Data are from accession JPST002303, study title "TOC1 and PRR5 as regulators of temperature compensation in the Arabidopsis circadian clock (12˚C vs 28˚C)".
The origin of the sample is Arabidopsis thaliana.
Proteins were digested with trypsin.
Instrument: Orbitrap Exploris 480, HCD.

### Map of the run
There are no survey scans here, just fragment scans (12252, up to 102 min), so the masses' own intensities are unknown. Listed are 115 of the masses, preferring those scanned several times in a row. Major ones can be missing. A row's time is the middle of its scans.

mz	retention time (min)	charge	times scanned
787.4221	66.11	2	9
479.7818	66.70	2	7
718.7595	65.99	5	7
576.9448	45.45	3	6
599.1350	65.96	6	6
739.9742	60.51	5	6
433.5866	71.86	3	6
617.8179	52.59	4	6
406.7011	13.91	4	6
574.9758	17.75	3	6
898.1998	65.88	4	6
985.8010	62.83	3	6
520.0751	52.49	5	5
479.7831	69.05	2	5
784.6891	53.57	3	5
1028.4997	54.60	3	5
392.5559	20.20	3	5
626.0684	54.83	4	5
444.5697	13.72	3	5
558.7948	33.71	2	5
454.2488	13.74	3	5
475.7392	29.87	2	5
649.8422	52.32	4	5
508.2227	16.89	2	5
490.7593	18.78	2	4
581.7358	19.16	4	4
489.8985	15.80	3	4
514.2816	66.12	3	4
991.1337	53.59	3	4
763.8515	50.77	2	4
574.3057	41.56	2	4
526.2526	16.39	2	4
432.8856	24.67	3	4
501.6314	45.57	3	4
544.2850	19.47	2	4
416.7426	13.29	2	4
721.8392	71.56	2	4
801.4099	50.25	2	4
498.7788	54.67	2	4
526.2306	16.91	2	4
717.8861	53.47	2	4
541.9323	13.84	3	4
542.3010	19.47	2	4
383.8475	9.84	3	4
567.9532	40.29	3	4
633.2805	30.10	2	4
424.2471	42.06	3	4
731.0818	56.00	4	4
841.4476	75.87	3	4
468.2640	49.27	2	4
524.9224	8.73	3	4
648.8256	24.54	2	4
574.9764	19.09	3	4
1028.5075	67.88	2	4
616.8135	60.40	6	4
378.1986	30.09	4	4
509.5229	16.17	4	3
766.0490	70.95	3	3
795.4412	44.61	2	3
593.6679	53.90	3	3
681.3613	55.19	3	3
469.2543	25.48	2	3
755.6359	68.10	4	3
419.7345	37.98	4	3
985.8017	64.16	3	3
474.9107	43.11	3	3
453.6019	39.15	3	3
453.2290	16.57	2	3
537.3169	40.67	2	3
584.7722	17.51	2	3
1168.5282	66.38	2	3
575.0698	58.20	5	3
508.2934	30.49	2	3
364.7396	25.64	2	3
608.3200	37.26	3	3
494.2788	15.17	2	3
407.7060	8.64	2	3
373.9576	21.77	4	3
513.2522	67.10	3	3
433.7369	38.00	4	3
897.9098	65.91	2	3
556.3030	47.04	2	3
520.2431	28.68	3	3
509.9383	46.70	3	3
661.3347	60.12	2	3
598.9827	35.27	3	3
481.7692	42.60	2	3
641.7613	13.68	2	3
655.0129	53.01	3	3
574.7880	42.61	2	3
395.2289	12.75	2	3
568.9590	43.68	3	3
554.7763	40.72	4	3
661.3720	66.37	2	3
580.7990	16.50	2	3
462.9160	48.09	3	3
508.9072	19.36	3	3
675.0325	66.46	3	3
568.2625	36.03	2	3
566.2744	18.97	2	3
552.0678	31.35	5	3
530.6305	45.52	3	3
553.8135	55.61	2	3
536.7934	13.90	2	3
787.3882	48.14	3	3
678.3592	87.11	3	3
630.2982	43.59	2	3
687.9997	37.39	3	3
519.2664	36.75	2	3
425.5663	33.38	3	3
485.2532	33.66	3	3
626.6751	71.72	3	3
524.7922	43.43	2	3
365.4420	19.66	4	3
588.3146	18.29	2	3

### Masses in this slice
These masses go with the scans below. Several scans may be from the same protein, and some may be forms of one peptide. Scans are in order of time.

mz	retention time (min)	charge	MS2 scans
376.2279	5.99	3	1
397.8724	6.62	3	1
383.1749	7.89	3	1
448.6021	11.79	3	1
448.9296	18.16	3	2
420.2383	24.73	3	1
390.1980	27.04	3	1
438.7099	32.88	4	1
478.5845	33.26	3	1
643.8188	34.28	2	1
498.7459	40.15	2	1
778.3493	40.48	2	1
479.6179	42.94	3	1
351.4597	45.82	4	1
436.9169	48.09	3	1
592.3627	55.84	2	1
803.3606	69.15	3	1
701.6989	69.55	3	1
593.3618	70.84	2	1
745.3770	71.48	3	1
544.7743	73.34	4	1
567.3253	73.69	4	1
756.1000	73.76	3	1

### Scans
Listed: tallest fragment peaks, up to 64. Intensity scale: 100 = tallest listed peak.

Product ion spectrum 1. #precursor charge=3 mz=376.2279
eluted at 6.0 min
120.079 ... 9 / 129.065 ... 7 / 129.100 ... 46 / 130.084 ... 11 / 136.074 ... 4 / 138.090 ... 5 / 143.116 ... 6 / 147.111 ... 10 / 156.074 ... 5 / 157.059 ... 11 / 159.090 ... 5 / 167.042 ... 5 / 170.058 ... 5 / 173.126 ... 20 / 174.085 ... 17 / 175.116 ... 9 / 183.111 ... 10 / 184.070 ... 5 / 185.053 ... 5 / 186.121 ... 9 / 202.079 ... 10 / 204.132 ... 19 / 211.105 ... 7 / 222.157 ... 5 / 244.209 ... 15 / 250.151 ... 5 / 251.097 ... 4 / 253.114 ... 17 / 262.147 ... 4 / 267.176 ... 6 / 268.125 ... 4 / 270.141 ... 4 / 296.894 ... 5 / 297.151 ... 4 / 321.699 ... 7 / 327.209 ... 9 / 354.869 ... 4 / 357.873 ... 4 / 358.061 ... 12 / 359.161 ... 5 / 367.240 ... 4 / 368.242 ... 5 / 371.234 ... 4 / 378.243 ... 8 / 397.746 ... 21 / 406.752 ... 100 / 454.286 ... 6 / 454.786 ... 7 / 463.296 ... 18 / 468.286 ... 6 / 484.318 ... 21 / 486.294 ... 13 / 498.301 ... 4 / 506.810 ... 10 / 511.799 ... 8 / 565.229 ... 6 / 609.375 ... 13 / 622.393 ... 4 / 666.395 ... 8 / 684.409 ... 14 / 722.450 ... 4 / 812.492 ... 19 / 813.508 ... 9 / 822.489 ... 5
Peptide: NSIGIRPGKGK - 99%
From: Large ribosomal subunit protein uL4y (RPL4D, P49691) (or a close relative)
What each peak is: y1-H2O+ (129.100) | y1-NH3+ (130.084) | y1+ (147.111) | a2+ (174.085) | b2-H2O+ (184.070) | b2-NH3+ (185.053) | y2-H2O+ (186.121) | b2+ (202.079) | y2+ (204.132) | b3-H2O+ (297.151) | y6++ (321.699) | int GIR (327.209) | int IRP (367.240) | y4-H2O+ (371.234) | y7++ (378.243) | y8++ (406.752) | y9-NH3++ (454.786) | y9++ (463.296) | y5+ (486.294) | y10-NH3++ (498.301) | y10++ (506.810) | y8+ (812.492)

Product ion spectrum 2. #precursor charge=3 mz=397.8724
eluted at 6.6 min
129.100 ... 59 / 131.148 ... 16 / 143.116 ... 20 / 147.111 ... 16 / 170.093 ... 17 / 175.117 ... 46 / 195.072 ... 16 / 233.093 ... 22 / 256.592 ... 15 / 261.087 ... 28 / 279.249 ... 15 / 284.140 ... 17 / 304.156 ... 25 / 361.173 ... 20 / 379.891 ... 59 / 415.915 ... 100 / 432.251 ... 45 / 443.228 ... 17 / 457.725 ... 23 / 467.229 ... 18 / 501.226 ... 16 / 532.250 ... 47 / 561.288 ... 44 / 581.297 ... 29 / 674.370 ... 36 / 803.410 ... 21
Peptide: KMEELEKER - 99%
From: Trihelix transcription factor GT-3b (GT-3B, O80450)
What each peak is: y1+ (175.117) | y2+ (304.156) | y3+ (432.251) | y7-H2O++ (457.725) | y8++ (532.250) | y4+ (561.288) | y5+ (674.370) | y6+ (803.410)

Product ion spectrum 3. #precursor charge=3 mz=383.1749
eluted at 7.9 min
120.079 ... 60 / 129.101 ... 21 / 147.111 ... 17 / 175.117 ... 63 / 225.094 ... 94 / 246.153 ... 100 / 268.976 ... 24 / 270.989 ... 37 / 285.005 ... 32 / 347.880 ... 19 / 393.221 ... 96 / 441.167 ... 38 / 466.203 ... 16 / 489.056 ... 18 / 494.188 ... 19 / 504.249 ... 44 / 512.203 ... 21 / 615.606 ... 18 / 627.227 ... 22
Peptide: SHSEADQFAR - 99%
From: Protein TIC110, chloroplastic (TIC110, Q8LPR9)
What each peak is: Imm-F (120.079) | y1+ (175.117) | b2+ (225.094) | y2+ (246.153) | y3+ (393.221) | b4+ (441.167) | b5-H2O+ (494.188) | y4-NH3+ (504.249) | b5+ (512.203) | b6+ (627.227)

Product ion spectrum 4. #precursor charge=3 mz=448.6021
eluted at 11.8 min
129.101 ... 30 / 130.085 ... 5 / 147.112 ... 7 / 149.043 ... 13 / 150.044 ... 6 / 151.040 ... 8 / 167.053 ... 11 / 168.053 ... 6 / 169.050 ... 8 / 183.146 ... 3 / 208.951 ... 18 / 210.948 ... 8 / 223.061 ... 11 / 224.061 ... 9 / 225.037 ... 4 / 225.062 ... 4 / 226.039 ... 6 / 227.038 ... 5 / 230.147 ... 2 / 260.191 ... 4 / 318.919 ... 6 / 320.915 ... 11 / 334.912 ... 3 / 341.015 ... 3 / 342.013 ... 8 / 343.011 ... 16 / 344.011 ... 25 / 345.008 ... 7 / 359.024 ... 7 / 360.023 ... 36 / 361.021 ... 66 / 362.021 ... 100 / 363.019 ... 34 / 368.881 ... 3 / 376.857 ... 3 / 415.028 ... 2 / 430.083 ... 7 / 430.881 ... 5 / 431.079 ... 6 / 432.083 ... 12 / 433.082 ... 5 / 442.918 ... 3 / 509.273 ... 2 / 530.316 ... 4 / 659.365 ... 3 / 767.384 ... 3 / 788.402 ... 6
Peptide: KVVTKEEAQAIK - 90%
From: Large ribosomal subunit protein uL4y (RPL4D, P49691)
What each peak is: y1-H2O+ (129.101) | y1-NH3+ (130.085) | y1+ (147.112) | y4++ (230.147) | y2+ (260.191) | precursor-NH3+++ (442.918) | y9++ (509.273) | y5+ (530.316) | y6+ (659.365) | y7+ (788.402)

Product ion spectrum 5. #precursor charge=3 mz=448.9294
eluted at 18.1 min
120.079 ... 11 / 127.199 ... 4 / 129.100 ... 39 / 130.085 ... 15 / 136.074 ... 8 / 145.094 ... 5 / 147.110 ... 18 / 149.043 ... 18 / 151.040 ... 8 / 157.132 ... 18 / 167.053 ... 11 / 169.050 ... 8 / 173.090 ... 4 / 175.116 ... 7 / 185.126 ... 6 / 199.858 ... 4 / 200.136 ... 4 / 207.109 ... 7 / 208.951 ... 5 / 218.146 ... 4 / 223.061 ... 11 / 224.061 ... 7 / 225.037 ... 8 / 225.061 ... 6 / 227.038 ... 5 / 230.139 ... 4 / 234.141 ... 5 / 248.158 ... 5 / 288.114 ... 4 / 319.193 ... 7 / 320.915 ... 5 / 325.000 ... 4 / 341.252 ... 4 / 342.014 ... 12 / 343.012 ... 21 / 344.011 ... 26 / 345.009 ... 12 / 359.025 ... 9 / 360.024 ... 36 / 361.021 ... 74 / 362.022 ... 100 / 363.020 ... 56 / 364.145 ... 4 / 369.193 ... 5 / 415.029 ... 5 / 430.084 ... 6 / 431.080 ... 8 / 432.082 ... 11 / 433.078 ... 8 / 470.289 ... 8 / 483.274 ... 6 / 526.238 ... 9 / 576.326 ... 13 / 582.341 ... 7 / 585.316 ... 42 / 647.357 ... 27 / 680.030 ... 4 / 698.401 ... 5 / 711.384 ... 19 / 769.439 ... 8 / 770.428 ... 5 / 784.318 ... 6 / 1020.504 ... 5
Peptide: KEIVEIGKEATK - 90%
From: Cytochrome P450, family 705, subfamily A, polypeptide 21 (CYP705A21, Q9LJY6)
What each peak is: y1-H2O+ (129.100) | y1-NH3+ (130.085) | y1+ (147.110) | y2+ (248.158) | y3+ (319.193) | b4+ (470.289) | y5+ (576.326) | b7+ (769.439)

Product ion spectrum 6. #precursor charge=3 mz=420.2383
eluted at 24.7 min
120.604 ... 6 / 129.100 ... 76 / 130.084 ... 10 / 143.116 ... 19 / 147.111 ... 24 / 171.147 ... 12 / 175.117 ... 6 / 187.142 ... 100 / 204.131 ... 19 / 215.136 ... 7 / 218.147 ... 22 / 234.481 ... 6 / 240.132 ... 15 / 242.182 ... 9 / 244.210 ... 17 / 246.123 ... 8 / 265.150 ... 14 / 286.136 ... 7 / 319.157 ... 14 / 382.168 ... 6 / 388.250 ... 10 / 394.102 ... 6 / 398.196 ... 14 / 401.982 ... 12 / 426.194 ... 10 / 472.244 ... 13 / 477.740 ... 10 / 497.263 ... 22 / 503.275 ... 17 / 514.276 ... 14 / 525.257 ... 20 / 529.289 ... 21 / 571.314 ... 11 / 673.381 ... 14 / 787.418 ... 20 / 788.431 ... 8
Peptide: TIEKNGLDAVAK - 99%
From: Large ribosomal subunit protein bL28c (RPL28, O22795)
What each peak is: y1-H2O+ (129.100) | y1-NH3+ (130.084) | y1+ (147.111) | a2+ (187.142) | b2+ (215.136) | y2+ (218.147) | int GLD (286.136) | y4+ (388.250) | y5+ (503.275) | y10-NH3++ (514.276) | y7+ (673.381) | y8+ (787.418)

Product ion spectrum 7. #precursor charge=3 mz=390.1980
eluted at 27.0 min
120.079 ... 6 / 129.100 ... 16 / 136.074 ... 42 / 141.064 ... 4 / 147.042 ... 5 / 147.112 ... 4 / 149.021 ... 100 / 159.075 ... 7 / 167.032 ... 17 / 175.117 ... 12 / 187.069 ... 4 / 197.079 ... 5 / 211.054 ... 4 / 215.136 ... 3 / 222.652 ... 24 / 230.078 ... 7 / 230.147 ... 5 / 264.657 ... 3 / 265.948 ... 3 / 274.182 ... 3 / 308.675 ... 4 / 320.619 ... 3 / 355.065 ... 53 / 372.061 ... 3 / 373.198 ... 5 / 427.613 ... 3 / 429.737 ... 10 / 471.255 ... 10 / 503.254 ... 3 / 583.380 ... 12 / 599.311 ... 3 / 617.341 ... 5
Peptide: YM(ox)IEGDLRR - 99%
From: Small ribosomal subunit protein uS13c (RPS13, P42732)
What each peak is: Imm-Y (136.074) | y1+ (175.117) | y3++ (222.652) | y5++ (308.675) | y6++ (373.198) | y7++ (429.737) | y8-CH4SO++ (471.255) | y8++ (503.254) | y5-NH3+ (599.311)

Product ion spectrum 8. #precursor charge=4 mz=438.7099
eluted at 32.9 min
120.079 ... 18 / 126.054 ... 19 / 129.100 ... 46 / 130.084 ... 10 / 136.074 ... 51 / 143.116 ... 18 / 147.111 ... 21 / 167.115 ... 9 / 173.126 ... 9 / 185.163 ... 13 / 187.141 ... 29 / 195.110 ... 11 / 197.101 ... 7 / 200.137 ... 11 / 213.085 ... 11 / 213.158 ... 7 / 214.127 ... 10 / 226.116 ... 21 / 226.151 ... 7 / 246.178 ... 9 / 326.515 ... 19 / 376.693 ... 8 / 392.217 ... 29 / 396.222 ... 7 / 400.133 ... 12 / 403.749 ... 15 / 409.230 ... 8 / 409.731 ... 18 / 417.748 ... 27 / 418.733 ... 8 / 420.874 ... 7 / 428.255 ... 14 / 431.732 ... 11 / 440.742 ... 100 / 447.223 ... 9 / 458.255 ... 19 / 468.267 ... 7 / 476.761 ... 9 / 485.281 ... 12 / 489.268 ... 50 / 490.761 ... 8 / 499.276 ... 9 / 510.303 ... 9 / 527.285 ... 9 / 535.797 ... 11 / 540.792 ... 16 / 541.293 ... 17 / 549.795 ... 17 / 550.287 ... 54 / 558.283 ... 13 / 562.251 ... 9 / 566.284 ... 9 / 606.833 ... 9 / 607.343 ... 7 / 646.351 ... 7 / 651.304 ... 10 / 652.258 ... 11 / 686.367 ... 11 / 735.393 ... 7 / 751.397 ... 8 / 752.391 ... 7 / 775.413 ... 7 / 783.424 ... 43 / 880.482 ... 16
Peptide: KKEEFQDEEMPDVK - 90%
From: Probable ATP synthase 24 kDa subunit, mitochondrial (At2g21870, Q9SJ12)
What each peak is: Imm-F (120.079) | b2++ (129.100) | y1-NH3+ (130.084) | y1+ (147.111) | y2+ (246.178) | y4+ (458.255)

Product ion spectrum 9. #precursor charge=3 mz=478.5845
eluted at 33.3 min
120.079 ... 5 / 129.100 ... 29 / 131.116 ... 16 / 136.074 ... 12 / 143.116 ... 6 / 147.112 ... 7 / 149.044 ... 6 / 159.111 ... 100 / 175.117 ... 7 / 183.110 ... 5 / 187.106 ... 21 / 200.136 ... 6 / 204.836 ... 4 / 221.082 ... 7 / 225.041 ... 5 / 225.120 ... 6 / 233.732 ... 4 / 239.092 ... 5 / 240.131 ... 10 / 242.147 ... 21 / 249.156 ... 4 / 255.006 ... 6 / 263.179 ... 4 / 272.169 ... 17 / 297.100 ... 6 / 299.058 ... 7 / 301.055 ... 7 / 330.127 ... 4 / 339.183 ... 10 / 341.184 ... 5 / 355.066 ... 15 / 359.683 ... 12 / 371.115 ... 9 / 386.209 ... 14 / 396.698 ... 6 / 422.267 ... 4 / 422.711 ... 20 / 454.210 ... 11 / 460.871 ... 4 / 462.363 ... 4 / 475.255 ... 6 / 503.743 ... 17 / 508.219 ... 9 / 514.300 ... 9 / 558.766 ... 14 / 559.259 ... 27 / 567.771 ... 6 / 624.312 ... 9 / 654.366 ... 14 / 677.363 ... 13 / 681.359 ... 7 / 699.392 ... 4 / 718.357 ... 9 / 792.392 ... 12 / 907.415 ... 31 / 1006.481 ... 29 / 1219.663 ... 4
Peptide: SVLQVDDYKNPR - 99%
From: Mitochondrial carnitine/acylcarnitine carrier-like protein (BOU, Q93XM7)
What each peak is: Imm-Y (136.074) | a2+ (159.111) | y1+ (175.117) | b2+ (187.106) | int LQ (242.147) | y2+ (272.169) | int VDD (330.127) | y5++ (339.183) | y3+ (386.209) | y6++ (396.698) | y7++ (454.210) | y8++ (503.743) | y4+ (514.300) | y9-H2O++ (558.766) | y9-NH3++ (559.259) | y9++ (567.771) | y10++ (624.312) | y5+ (677.363) | y6+ (792.392) | y7+ (907.415) | y8+ (1006.481)

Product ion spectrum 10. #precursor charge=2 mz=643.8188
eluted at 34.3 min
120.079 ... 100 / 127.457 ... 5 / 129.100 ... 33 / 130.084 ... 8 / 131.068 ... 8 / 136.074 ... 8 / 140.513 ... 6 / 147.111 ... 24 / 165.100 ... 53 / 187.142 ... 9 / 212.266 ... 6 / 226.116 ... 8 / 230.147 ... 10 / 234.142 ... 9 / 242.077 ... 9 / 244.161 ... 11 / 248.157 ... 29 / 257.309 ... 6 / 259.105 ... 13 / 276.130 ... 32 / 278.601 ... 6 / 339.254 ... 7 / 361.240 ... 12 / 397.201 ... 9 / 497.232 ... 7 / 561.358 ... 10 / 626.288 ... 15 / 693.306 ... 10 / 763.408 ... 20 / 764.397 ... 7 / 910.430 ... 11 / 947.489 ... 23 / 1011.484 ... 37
Peptide: FQTM(ox)SDSIITK - 99%
From: Heat shock factor-binding protein (HSBP, Q8GW48)
What each peak is: Imm-F (120.079) | y1-H2O+ (129.100) | y1-NH3+ (130.084) | y1+ (147.111) | y2-H2O+ (230.147) | y2+ (248.157) | b2-NH3+ (259.105) | b2+ (276.130) | y3+ (361.240) | y5+ (561.358) | y7+ (763.408) | y9-CH4SO+ (947.489) | y9+ (1011.484)

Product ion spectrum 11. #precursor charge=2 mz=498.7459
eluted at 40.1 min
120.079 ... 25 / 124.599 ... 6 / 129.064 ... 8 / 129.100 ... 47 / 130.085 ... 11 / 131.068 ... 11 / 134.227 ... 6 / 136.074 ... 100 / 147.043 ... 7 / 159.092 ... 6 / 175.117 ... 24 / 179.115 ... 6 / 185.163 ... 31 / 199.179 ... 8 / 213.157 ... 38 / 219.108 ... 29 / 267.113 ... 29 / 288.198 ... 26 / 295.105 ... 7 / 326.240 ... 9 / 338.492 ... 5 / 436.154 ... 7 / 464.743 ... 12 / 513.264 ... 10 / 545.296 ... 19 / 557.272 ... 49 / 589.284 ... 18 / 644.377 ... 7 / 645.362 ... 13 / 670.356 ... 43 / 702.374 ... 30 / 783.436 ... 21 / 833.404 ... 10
Peptide: YMIEGDLR - 99%
From: Small ribosomal subunit protein uS13c (RPS13, P42732)
What each peak is: Imm-Y (136.074) | y1+ (175.117) | a2+ (267.113) | y2+ (288.198) | b2+ (295.105) | y5+ (589.284) | y6+ (702.374) | y7+ (833.404)

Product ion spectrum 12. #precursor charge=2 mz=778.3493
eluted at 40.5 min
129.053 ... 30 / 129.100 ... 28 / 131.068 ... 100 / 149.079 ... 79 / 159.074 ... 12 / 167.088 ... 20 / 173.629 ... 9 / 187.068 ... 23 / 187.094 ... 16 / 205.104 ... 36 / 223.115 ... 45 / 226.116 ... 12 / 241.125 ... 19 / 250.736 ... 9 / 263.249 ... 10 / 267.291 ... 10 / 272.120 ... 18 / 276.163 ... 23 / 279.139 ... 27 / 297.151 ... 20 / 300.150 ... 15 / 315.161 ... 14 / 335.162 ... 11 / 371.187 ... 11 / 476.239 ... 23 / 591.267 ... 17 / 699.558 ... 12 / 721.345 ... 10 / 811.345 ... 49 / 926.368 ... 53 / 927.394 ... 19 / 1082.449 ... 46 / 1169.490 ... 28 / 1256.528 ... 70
Peptide: DAISSGVDGYDAETR - 99%
From: Protein TIC110, chloroplastic (TIC110, Q8LPR9)
What each peak is: a2+ (159.074) | b2+ (187.068) | int GVD (272.120) | y2+ (276.163) | b3+ (300.150) | y4+ (476.239) | y5+ (591.267) | y7+ (811.345) | y8+ (926.368) | y10+ (1082.449) | y11+ (1169.490) | y12+ (1256.528)

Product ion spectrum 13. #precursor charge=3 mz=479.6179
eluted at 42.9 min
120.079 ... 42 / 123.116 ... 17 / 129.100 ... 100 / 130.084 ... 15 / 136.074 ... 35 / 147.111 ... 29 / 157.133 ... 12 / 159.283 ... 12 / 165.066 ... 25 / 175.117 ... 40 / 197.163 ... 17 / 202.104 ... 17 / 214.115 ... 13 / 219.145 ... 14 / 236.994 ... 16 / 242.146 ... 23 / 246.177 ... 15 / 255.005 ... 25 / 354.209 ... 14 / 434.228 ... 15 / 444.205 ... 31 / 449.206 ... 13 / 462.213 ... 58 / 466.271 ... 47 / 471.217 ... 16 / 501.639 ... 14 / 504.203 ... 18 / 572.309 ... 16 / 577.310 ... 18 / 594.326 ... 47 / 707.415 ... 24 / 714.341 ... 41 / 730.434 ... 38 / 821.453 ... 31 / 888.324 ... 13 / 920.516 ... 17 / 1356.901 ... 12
Peptide: KLQFVNLQYKR - 99%
From: Large ribosomal subunit protein bL28c (RPL28, O22795)
What each peak is: Imm-F (120.079) | Imm-Y (136.074) | y1+ (175.117) | y5++ (354.209) | y3+ (466.271) | y4-NH3+ (577.310) | y4+ (594.326) | y5+ (707.415) | y6+ (821.453) | y7+ (920.516)

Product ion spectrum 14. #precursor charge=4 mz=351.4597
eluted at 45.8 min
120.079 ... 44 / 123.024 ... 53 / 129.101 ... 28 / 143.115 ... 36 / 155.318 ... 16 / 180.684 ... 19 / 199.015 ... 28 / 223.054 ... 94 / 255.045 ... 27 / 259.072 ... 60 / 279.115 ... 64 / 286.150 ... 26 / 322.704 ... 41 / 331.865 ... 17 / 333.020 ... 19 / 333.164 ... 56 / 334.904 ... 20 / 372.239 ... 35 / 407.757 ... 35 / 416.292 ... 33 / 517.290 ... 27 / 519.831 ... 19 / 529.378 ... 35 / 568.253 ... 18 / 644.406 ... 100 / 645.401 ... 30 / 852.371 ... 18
Peptide: NKFQAAVDILRK - 90%
From: Probable ATP synthase 24 kDa subunit, mitochondrial (At2g21870, Q9SJ12)
What each peak is: Imm-F (120.079) | y1-H2O+ (129.101) | b5-H2O++ (286.150) | y5++ (322.704) | y6++ (372.239) | y7++ (407.757) | y3+ (416.292) | y4+ (529.378) | y5+ (644.406)

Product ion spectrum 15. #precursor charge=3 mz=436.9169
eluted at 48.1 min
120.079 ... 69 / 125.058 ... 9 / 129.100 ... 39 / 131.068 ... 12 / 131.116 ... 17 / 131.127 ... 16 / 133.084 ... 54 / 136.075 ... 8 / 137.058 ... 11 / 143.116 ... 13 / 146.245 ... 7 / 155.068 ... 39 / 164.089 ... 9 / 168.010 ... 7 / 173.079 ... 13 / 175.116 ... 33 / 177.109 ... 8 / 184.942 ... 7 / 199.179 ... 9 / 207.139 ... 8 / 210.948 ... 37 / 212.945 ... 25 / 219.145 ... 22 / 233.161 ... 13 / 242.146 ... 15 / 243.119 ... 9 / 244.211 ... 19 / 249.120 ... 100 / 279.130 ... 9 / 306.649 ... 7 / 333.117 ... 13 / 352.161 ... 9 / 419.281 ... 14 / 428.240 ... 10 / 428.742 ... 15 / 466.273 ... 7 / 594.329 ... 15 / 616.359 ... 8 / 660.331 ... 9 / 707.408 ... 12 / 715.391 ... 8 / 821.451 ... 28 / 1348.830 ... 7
Against scan 13, this peptide measures about 128.10 Da lighter. Shared peaks include scan 13's y1+, y3+, y4+, y5+ and y6+.
Peptide: LQFVNLQYKR - 99%
From: Large ribosomal subunit protein bL28c (RPL28, O22795)
What each peak is: Imm-F (120.079) | Imm-Y (136.075) | y1+ (175.116) | b2+ (242.146) | y3+ (466.273) | y4+ (594.329) | y5+ (707.408) | y6+ (821.451)

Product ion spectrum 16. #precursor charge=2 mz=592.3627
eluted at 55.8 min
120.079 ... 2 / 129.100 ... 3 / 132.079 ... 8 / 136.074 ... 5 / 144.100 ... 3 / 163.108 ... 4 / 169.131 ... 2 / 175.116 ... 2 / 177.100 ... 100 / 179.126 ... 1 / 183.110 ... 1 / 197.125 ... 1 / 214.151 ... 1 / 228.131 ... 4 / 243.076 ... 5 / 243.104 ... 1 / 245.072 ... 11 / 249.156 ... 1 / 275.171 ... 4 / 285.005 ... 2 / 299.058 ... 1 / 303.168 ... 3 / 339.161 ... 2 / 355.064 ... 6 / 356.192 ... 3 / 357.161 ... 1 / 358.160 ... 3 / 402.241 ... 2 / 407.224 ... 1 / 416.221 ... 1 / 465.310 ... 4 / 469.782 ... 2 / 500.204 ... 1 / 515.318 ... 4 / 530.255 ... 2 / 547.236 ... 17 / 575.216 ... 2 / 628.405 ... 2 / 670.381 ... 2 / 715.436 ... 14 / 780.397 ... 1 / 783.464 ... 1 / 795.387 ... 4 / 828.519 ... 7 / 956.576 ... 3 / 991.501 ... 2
Peptide: LNQISILVQR - 99%
From: Cytochrome c oxidase subunit 2 (COX2, P93285)
What each peak is: y1+ (175.116) | b2+ (228.131) | b3-NH3+ (339.161) | b3+ (356.192) | y3+ (402.241) | y8-H2O++ (469.782) | y4+ (515.318) | y5+ (628.405) | y6+ (715.436) | y7+ (828.519) | y8+ (956.576)

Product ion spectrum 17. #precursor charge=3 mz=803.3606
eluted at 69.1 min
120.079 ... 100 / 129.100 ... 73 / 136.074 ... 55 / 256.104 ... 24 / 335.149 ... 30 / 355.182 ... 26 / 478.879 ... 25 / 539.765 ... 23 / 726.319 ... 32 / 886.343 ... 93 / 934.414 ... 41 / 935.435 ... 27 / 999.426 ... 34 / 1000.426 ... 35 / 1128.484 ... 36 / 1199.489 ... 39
Peptide: YGVNKGDEAFQAEIC(cam)DIYC(cam)R - 90%
From: Protein TIC110, chloroplastic (TIC110, Q8LPR9)
What each peak is: Imm-F (120.079) | Imm-Y (136.074) | y2+ (335.149) | y5+ (726.319) | y6+ (886.343) | b9+ (934.414) | y7+ (999.426) | y7+ isotope (1000.426) | y8+ (1128.484) | y9+ (1199.489)

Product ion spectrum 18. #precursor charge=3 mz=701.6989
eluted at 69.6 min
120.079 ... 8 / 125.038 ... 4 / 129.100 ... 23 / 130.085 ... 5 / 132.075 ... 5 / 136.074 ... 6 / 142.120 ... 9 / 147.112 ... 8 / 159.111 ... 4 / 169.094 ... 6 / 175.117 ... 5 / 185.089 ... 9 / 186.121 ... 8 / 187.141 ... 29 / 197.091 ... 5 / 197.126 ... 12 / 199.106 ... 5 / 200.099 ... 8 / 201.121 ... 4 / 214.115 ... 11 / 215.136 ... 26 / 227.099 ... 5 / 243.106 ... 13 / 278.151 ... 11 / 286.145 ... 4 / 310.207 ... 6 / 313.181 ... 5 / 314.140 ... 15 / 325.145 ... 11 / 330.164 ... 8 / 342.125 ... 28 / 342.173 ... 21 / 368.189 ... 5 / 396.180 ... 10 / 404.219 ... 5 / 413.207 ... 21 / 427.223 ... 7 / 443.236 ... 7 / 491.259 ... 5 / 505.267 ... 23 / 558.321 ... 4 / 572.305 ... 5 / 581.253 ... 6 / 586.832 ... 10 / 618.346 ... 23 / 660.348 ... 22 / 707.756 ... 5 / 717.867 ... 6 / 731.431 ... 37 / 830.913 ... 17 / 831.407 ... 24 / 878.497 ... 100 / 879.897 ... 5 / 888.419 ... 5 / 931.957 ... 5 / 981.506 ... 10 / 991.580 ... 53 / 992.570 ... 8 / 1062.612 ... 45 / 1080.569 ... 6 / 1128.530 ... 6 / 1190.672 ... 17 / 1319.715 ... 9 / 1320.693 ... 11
Peptide: ITLDPEDPAAVKQYANVMK - 99%
From: Probable ATP synthase 24 kDa subunit, mitochondrial (At2g21870, Q9SJ12)
What each peak is: y1-H2O+ (129.100) | y1-NH3+ (130.085) | Imm-Y (136.074) | y1+ (147.112) | a2+ (187.141) | b2-H2O+ (197.126) | b2+ (215.136) | y2+ (278.151) | b3-H2O+ (310.207) | int TLD (330.164) | int DPE (342.125) | y4+ (491.259) | int PEDPAA (581.253) | y12++ (660.348) | y13++ (717.867) | y15++ (830.913) | y16-NH3++ (879.897) | y16++ (888.419) | y8+ (981.506) | y9+ (1080.569) | y12+ (1319.715)
Probable co-eluting peptide: VNQAIFLLTTGAR (2+, m/z 702.40): y1+ (175.117) | b2+ (214.115) | b3+ (342.173) | y4+ (404.219) | b4+ (413.207) | y5+ (505.267) | y6+ (618.346) | y7+ (731.431) | y8+ (878.497) | y9+ (991.580) | y10+ (1062.612) | y11+ (1190.672)

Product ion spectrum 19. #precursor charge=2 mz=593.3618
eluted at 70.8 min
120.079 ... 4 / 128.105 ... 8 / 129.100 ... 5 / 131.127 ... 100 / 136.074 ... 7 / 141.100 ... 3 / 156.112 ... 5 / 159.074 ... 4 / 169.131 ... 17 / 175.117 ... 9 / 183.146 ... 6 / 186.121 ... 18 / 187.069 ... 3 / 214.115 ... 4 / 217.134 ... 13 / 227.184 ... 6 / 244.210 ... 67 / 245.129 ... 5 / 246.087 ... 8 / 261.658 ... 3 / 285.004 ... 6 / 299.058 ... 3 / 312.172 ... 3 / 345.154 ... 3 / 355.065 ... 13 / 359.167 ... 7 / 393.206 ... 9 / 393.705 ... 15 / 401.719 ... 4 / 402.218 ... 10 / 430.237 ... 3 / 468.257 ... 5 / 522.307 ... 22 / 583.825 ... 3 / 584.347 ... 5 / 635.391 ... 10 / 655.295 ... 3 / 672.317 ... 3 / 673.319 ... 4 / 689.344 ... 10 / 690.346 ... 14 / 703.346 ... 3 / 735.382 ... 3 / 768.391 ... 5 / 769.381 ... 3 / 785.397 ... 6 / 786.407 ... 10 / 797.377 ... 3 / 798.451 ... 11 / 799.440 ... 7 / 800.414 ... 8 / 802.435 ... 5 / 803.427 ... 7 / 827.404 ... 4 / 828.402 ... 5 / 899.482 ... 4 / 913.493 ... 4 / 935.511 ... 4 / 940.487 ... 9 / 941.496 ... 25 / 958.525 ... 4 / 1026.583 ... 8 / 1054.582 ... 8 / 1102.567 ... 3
Peptide: no confident match

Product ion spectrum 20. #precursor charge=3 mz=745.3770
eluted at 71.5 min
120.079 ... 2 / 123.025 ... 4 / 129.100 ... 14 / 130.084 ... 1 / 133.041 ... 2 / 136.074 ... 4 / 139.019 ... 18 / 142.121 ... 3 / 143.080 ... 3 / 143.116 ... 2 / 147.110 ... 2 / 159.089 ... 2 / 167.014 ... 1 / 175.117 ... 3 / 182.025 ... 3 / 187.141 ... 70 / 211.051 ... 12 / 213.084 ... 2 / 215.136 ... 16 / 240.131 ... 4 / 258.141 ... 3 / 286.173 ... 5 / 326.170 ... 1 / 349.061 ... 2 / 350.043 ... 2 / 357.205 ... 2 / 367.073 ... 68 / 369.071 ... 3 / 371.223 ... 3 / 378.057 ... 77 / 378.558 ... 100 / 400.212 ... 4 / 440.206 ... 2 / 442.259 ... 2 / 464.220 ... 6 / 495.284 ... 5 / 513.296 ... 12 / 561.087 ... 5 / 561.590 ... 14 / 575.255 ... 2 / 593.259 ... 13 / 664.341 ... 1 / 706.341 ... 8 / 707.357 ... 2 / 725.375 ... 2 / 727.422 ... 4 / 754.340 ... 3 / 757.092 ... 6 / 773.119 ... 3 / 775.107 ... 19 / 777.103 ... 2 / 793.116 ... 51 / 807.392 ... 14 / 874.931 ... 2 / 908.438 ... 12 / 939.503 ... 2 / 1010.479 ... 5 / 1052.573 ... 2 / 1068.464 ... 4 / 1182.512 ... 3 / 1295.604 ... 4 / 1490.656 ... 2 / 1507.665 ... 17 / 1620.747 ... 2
Peptide: TIAAEKLPDLNC(cam)TTIESAMR - 99%
From: Large ribosomal subunit protein uL11c (RPL11, Q9MAP3)
What each peak is: Imm-C(cam) (133.041) | y1+ (175.117) | a2+ (187.141) | b2+ (215.136) | b3+ (286.173) | b4+ (357.205) | int EKL (371.223) | int AAEK (400.212) | int PDLN (440.206) | int AEKL (442.259) | y4+ (464.220) | y5-H2O+ (575.255) | y5+ (593.259) | y6+ (706.341) | b7+ (727.422) | y13++ (754.340) | y7+ (807.392) | y15++ (874.931) | y8+ (908.438) | b9+ (939.503) | y18++ (1010.479) | b10+ (1052.573) | y9+ (1068.464) | y10+ (1182.512) | y11+ (1295.604) | y13-NH3+ (1490.656) | y13+ (1507.665) | y14+ (1620.747)

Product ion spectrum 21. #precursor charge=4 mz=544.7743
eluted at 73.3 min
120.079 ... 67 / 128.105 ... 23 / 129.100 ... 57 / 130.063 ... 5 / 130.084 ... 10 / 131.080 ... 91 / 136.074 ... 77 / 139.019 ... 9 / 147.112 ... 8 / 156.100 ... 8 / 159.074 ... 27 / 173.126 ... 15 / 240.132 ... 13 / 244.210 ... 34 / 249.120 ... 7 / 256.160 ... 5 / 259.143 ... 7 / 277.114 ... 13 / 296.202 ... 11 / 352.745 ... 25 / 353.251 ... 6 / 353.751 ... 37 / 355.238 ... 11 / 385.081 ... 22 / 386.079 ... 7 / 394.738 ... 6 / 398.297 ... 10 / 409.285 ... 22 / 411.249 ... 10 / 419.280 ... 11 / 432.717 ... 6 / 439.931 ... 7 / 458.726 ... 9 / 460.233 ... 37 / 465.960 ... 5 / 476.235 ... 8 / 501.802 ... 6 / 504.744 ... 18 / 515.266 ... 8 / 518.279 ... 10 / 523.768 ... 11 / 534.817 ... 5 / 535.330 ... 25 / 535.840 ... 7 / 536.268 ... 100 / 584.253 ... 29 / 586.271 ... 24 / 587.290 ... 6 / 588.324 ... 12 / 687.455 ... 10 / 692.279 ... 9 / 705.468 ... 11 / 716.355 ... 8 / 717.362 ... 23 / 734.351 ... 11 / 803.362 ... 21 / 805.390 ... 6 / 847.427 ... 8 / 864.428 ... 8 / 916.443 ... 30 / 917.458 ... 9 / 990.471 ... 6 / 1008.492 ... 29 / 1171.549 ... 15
Peptide: SAFEKLESIYGSFEKPSEK - 90%
From: Large ribosomal subunit protein uL4y (RPL4D, P49691) (or a close relative)
What each peak is: Imm-F (120.079) | y1-H2O+ (129.100) | y1-NH3+ (130.084) | a2+ (131.080) | Imm-Y (136.074) | y1+ (147.112) | b2+ (159.074) | y7++ (432.717) | y4+ (460.233) | y8++ (476.235) | y9++ (504.744) | y10++ (586.271) | y5+ (588.324) | y6+ (717.362) | b7+ (805.390) | y7-NH3+ (847.427) | y7+ (864.428) | y9-H2O+ (990.471) | y9+ (1008.492) | y10+ (1171.549)

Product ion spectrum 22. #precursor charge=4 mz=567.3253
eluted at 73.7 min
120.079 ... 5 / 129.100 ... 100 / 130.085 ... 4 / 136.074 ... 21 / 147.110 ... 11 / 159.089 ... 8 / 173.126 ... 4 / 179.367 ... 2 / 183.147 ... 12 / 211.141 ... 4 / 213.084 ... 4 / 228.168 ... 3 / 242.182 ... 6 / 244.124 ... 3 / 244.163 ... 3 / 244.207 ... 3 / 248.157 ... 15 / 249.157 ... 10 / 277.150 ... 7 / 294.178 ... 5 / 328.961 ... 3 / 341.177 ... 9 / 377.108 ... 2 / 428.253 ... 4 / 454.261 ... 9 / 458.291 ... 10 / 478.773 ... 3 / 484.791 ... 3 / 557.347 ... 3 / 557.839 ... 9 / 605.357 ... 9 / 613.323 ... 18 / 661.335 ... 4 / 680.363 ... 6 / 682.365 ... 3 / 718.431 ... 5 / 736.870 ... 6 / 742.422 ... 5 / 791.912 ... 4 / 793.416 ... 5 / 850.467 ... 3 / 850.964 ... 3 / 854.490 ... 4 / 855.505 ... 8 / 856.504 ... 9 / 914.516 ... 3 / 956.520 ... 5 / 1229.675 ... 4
Peptide: KVPDKLLDQSSVTHLFPITK - 90%
From: Proteasome subunit alpha type-6-A (PAA1, O81146)
What each peak is: Imm-F (120.079) | y1-H2O+ (129.100) | y1-NH3+ (130.085) | y1+ (147.110) | b2-NH3+ (211.141) | b2+ (228.168) | y2+ (248.157) | y5-H2O++ (294.178) | int PDK (341.177) | y7++ (428.253) | int PDKL (454.261) | y4+ (458.291) | y8++ (478.773) | y5+ (605.357) | y18+++ (680.363) | int PDKLLD (682.365) | y6+ (718.431) | y13++ (736.870) | y14++ (793.416) | y7+ (855.505) | y11+ (1229.675)

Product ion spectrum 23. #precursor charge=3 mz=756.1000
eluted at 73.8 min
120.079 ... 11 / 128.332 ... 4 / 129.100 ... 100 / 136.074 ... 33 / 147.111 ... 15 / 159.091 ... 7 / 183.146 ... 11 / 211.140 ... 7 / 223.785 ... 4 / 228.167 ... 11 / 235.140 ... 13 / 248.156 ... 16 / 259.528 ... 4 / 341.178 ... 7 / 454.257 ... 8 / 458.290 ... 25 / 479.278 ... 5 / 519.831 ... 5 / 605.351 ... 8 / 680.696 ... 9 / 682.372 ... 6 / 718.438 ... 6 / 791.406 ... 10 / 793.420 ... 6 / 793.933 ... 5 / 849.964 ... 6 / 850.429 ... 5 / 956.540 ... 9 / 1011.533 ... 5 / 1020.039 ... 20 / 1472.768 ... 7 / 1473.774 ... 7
Same neutral mass as scan 22, in a different charge state and at about the same time. The peaks in common include scan 22's b2+, y1+, y2+, y4+, y5+, y6+ and y14++.
Peptide: KVPDKLLDQSSVTHLFPITK - 90%
From: Proteasome subunit alpha type-6-A (PAA1, O81146)
What each peak is: Imm-F (120.079) | y1-H2O+ (129.100) | y1+ (147.111) | b2-NH3+ (211.140) | b2+ (228.167) | y2+ (248.156) | int PDK (341.178) | int PDKL (454.257) | y4+ (458.290) | y5+ (605.351) | y6+ (718.438) | y14++ (793.420) | y15++ (849.964) | y8+ (956.540) | y18-NH3++ (1011.533) | y18++ (1020.039)

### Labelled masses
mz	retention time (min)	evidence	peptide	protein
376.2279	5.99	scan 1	NSIGIRPGKGK	RPL4D (or a close relative)
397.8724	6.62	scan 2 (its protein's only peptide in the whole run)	KMEELEKER	GT-3B (rests on one peptide)
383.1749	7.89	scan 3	SHSEADQFAR	TIC110
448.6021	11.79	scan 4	KVVTKEEAQAIK	RPL4D
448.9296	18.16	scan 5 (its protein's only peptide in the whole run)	KEIVEIGKEATK	CYP705A21 (rests on one peptide)
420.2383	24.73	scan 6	TIEKNGLDAVAK	RPL28
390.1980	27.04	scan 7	YM(ox)IEGDLRR	RPS13
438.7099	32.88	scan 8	KKEEFQDEEMPDVK	At2g21870
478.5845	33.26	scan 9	SVLQVDDYKNPR	BOU
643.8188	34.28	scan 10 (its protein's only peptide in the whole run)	FQTM(ox)SDSIITK	HSBP (rests on one peptide)
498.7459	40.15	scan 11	YMIEGDLR	RPS13
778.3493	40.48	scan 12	DAISSGVDGYDAETR	TIC110
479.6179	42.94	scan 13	KLQFVNLQYKR	RPL28
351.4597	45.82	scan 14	NKFQAAVDILRK	At2g21870
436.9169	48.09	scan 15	LQFVNLQYKR	RPL28
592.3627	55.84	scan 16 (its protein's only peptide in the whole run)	LNQISILVQR	COX2 (rests on one peptide)
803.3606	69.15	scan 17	YGVNKGDEAFQAEIC(cam)DIYC(cam)R	TIC110
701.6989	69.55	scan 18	ITLDPEDPAAVKQYANVMK	At2g21870
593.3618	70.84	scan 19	unlabelled	-
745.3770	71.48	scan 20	TIAAEKLPDLNC(cam)TTIESAMR	RPL11
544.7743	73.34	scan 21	SAFEKLESIYGSFEKPSEK	RPL4D (or a close relative)
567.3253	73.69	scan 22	KVPDKLLDQSSVTHLFPITK	PAA1
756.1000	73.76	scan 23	KVPDKLLDQSSVTHLFPITK	PAA1

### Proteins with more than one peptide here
- Scans 1, 4 and 21: 3 peptides of Large ribosomal subunit protein uL4y (RPL4D, P49691). These scans cover residues 191-201, 262-280 and 366-377 of its 407 residues. 2 of the peptides could also come from a close relative.
- Scans 3, 12 and 17: 3 peptides of Protein TIC110, chloroplastic (TIC110, Q8LPR9). These scans cover residues 176-195, 393-402 and 572-586 of its 1016 residues.
- Scans 6, 13 and 15: 3 peptides of Large ribosomal subunit protein bL28c (RPL28, O22795). These scans cover residues 92-102 and 123-134 of its 143 residues.
- Scans 7 and 11: 2 peptides of Small ribosomal subunit protein uS13c (RPS13, P42732). These scans cover residues 108-116 of its 169 residues.
- Scans 8, 14 and 18: 3 peptides of Probable ATP synthase 24 kDa subunit, mitochondrial (At2g21870, Q9SJ12). These scans cover residues 56-67, 70-88 and 219-232 of its 240 residues.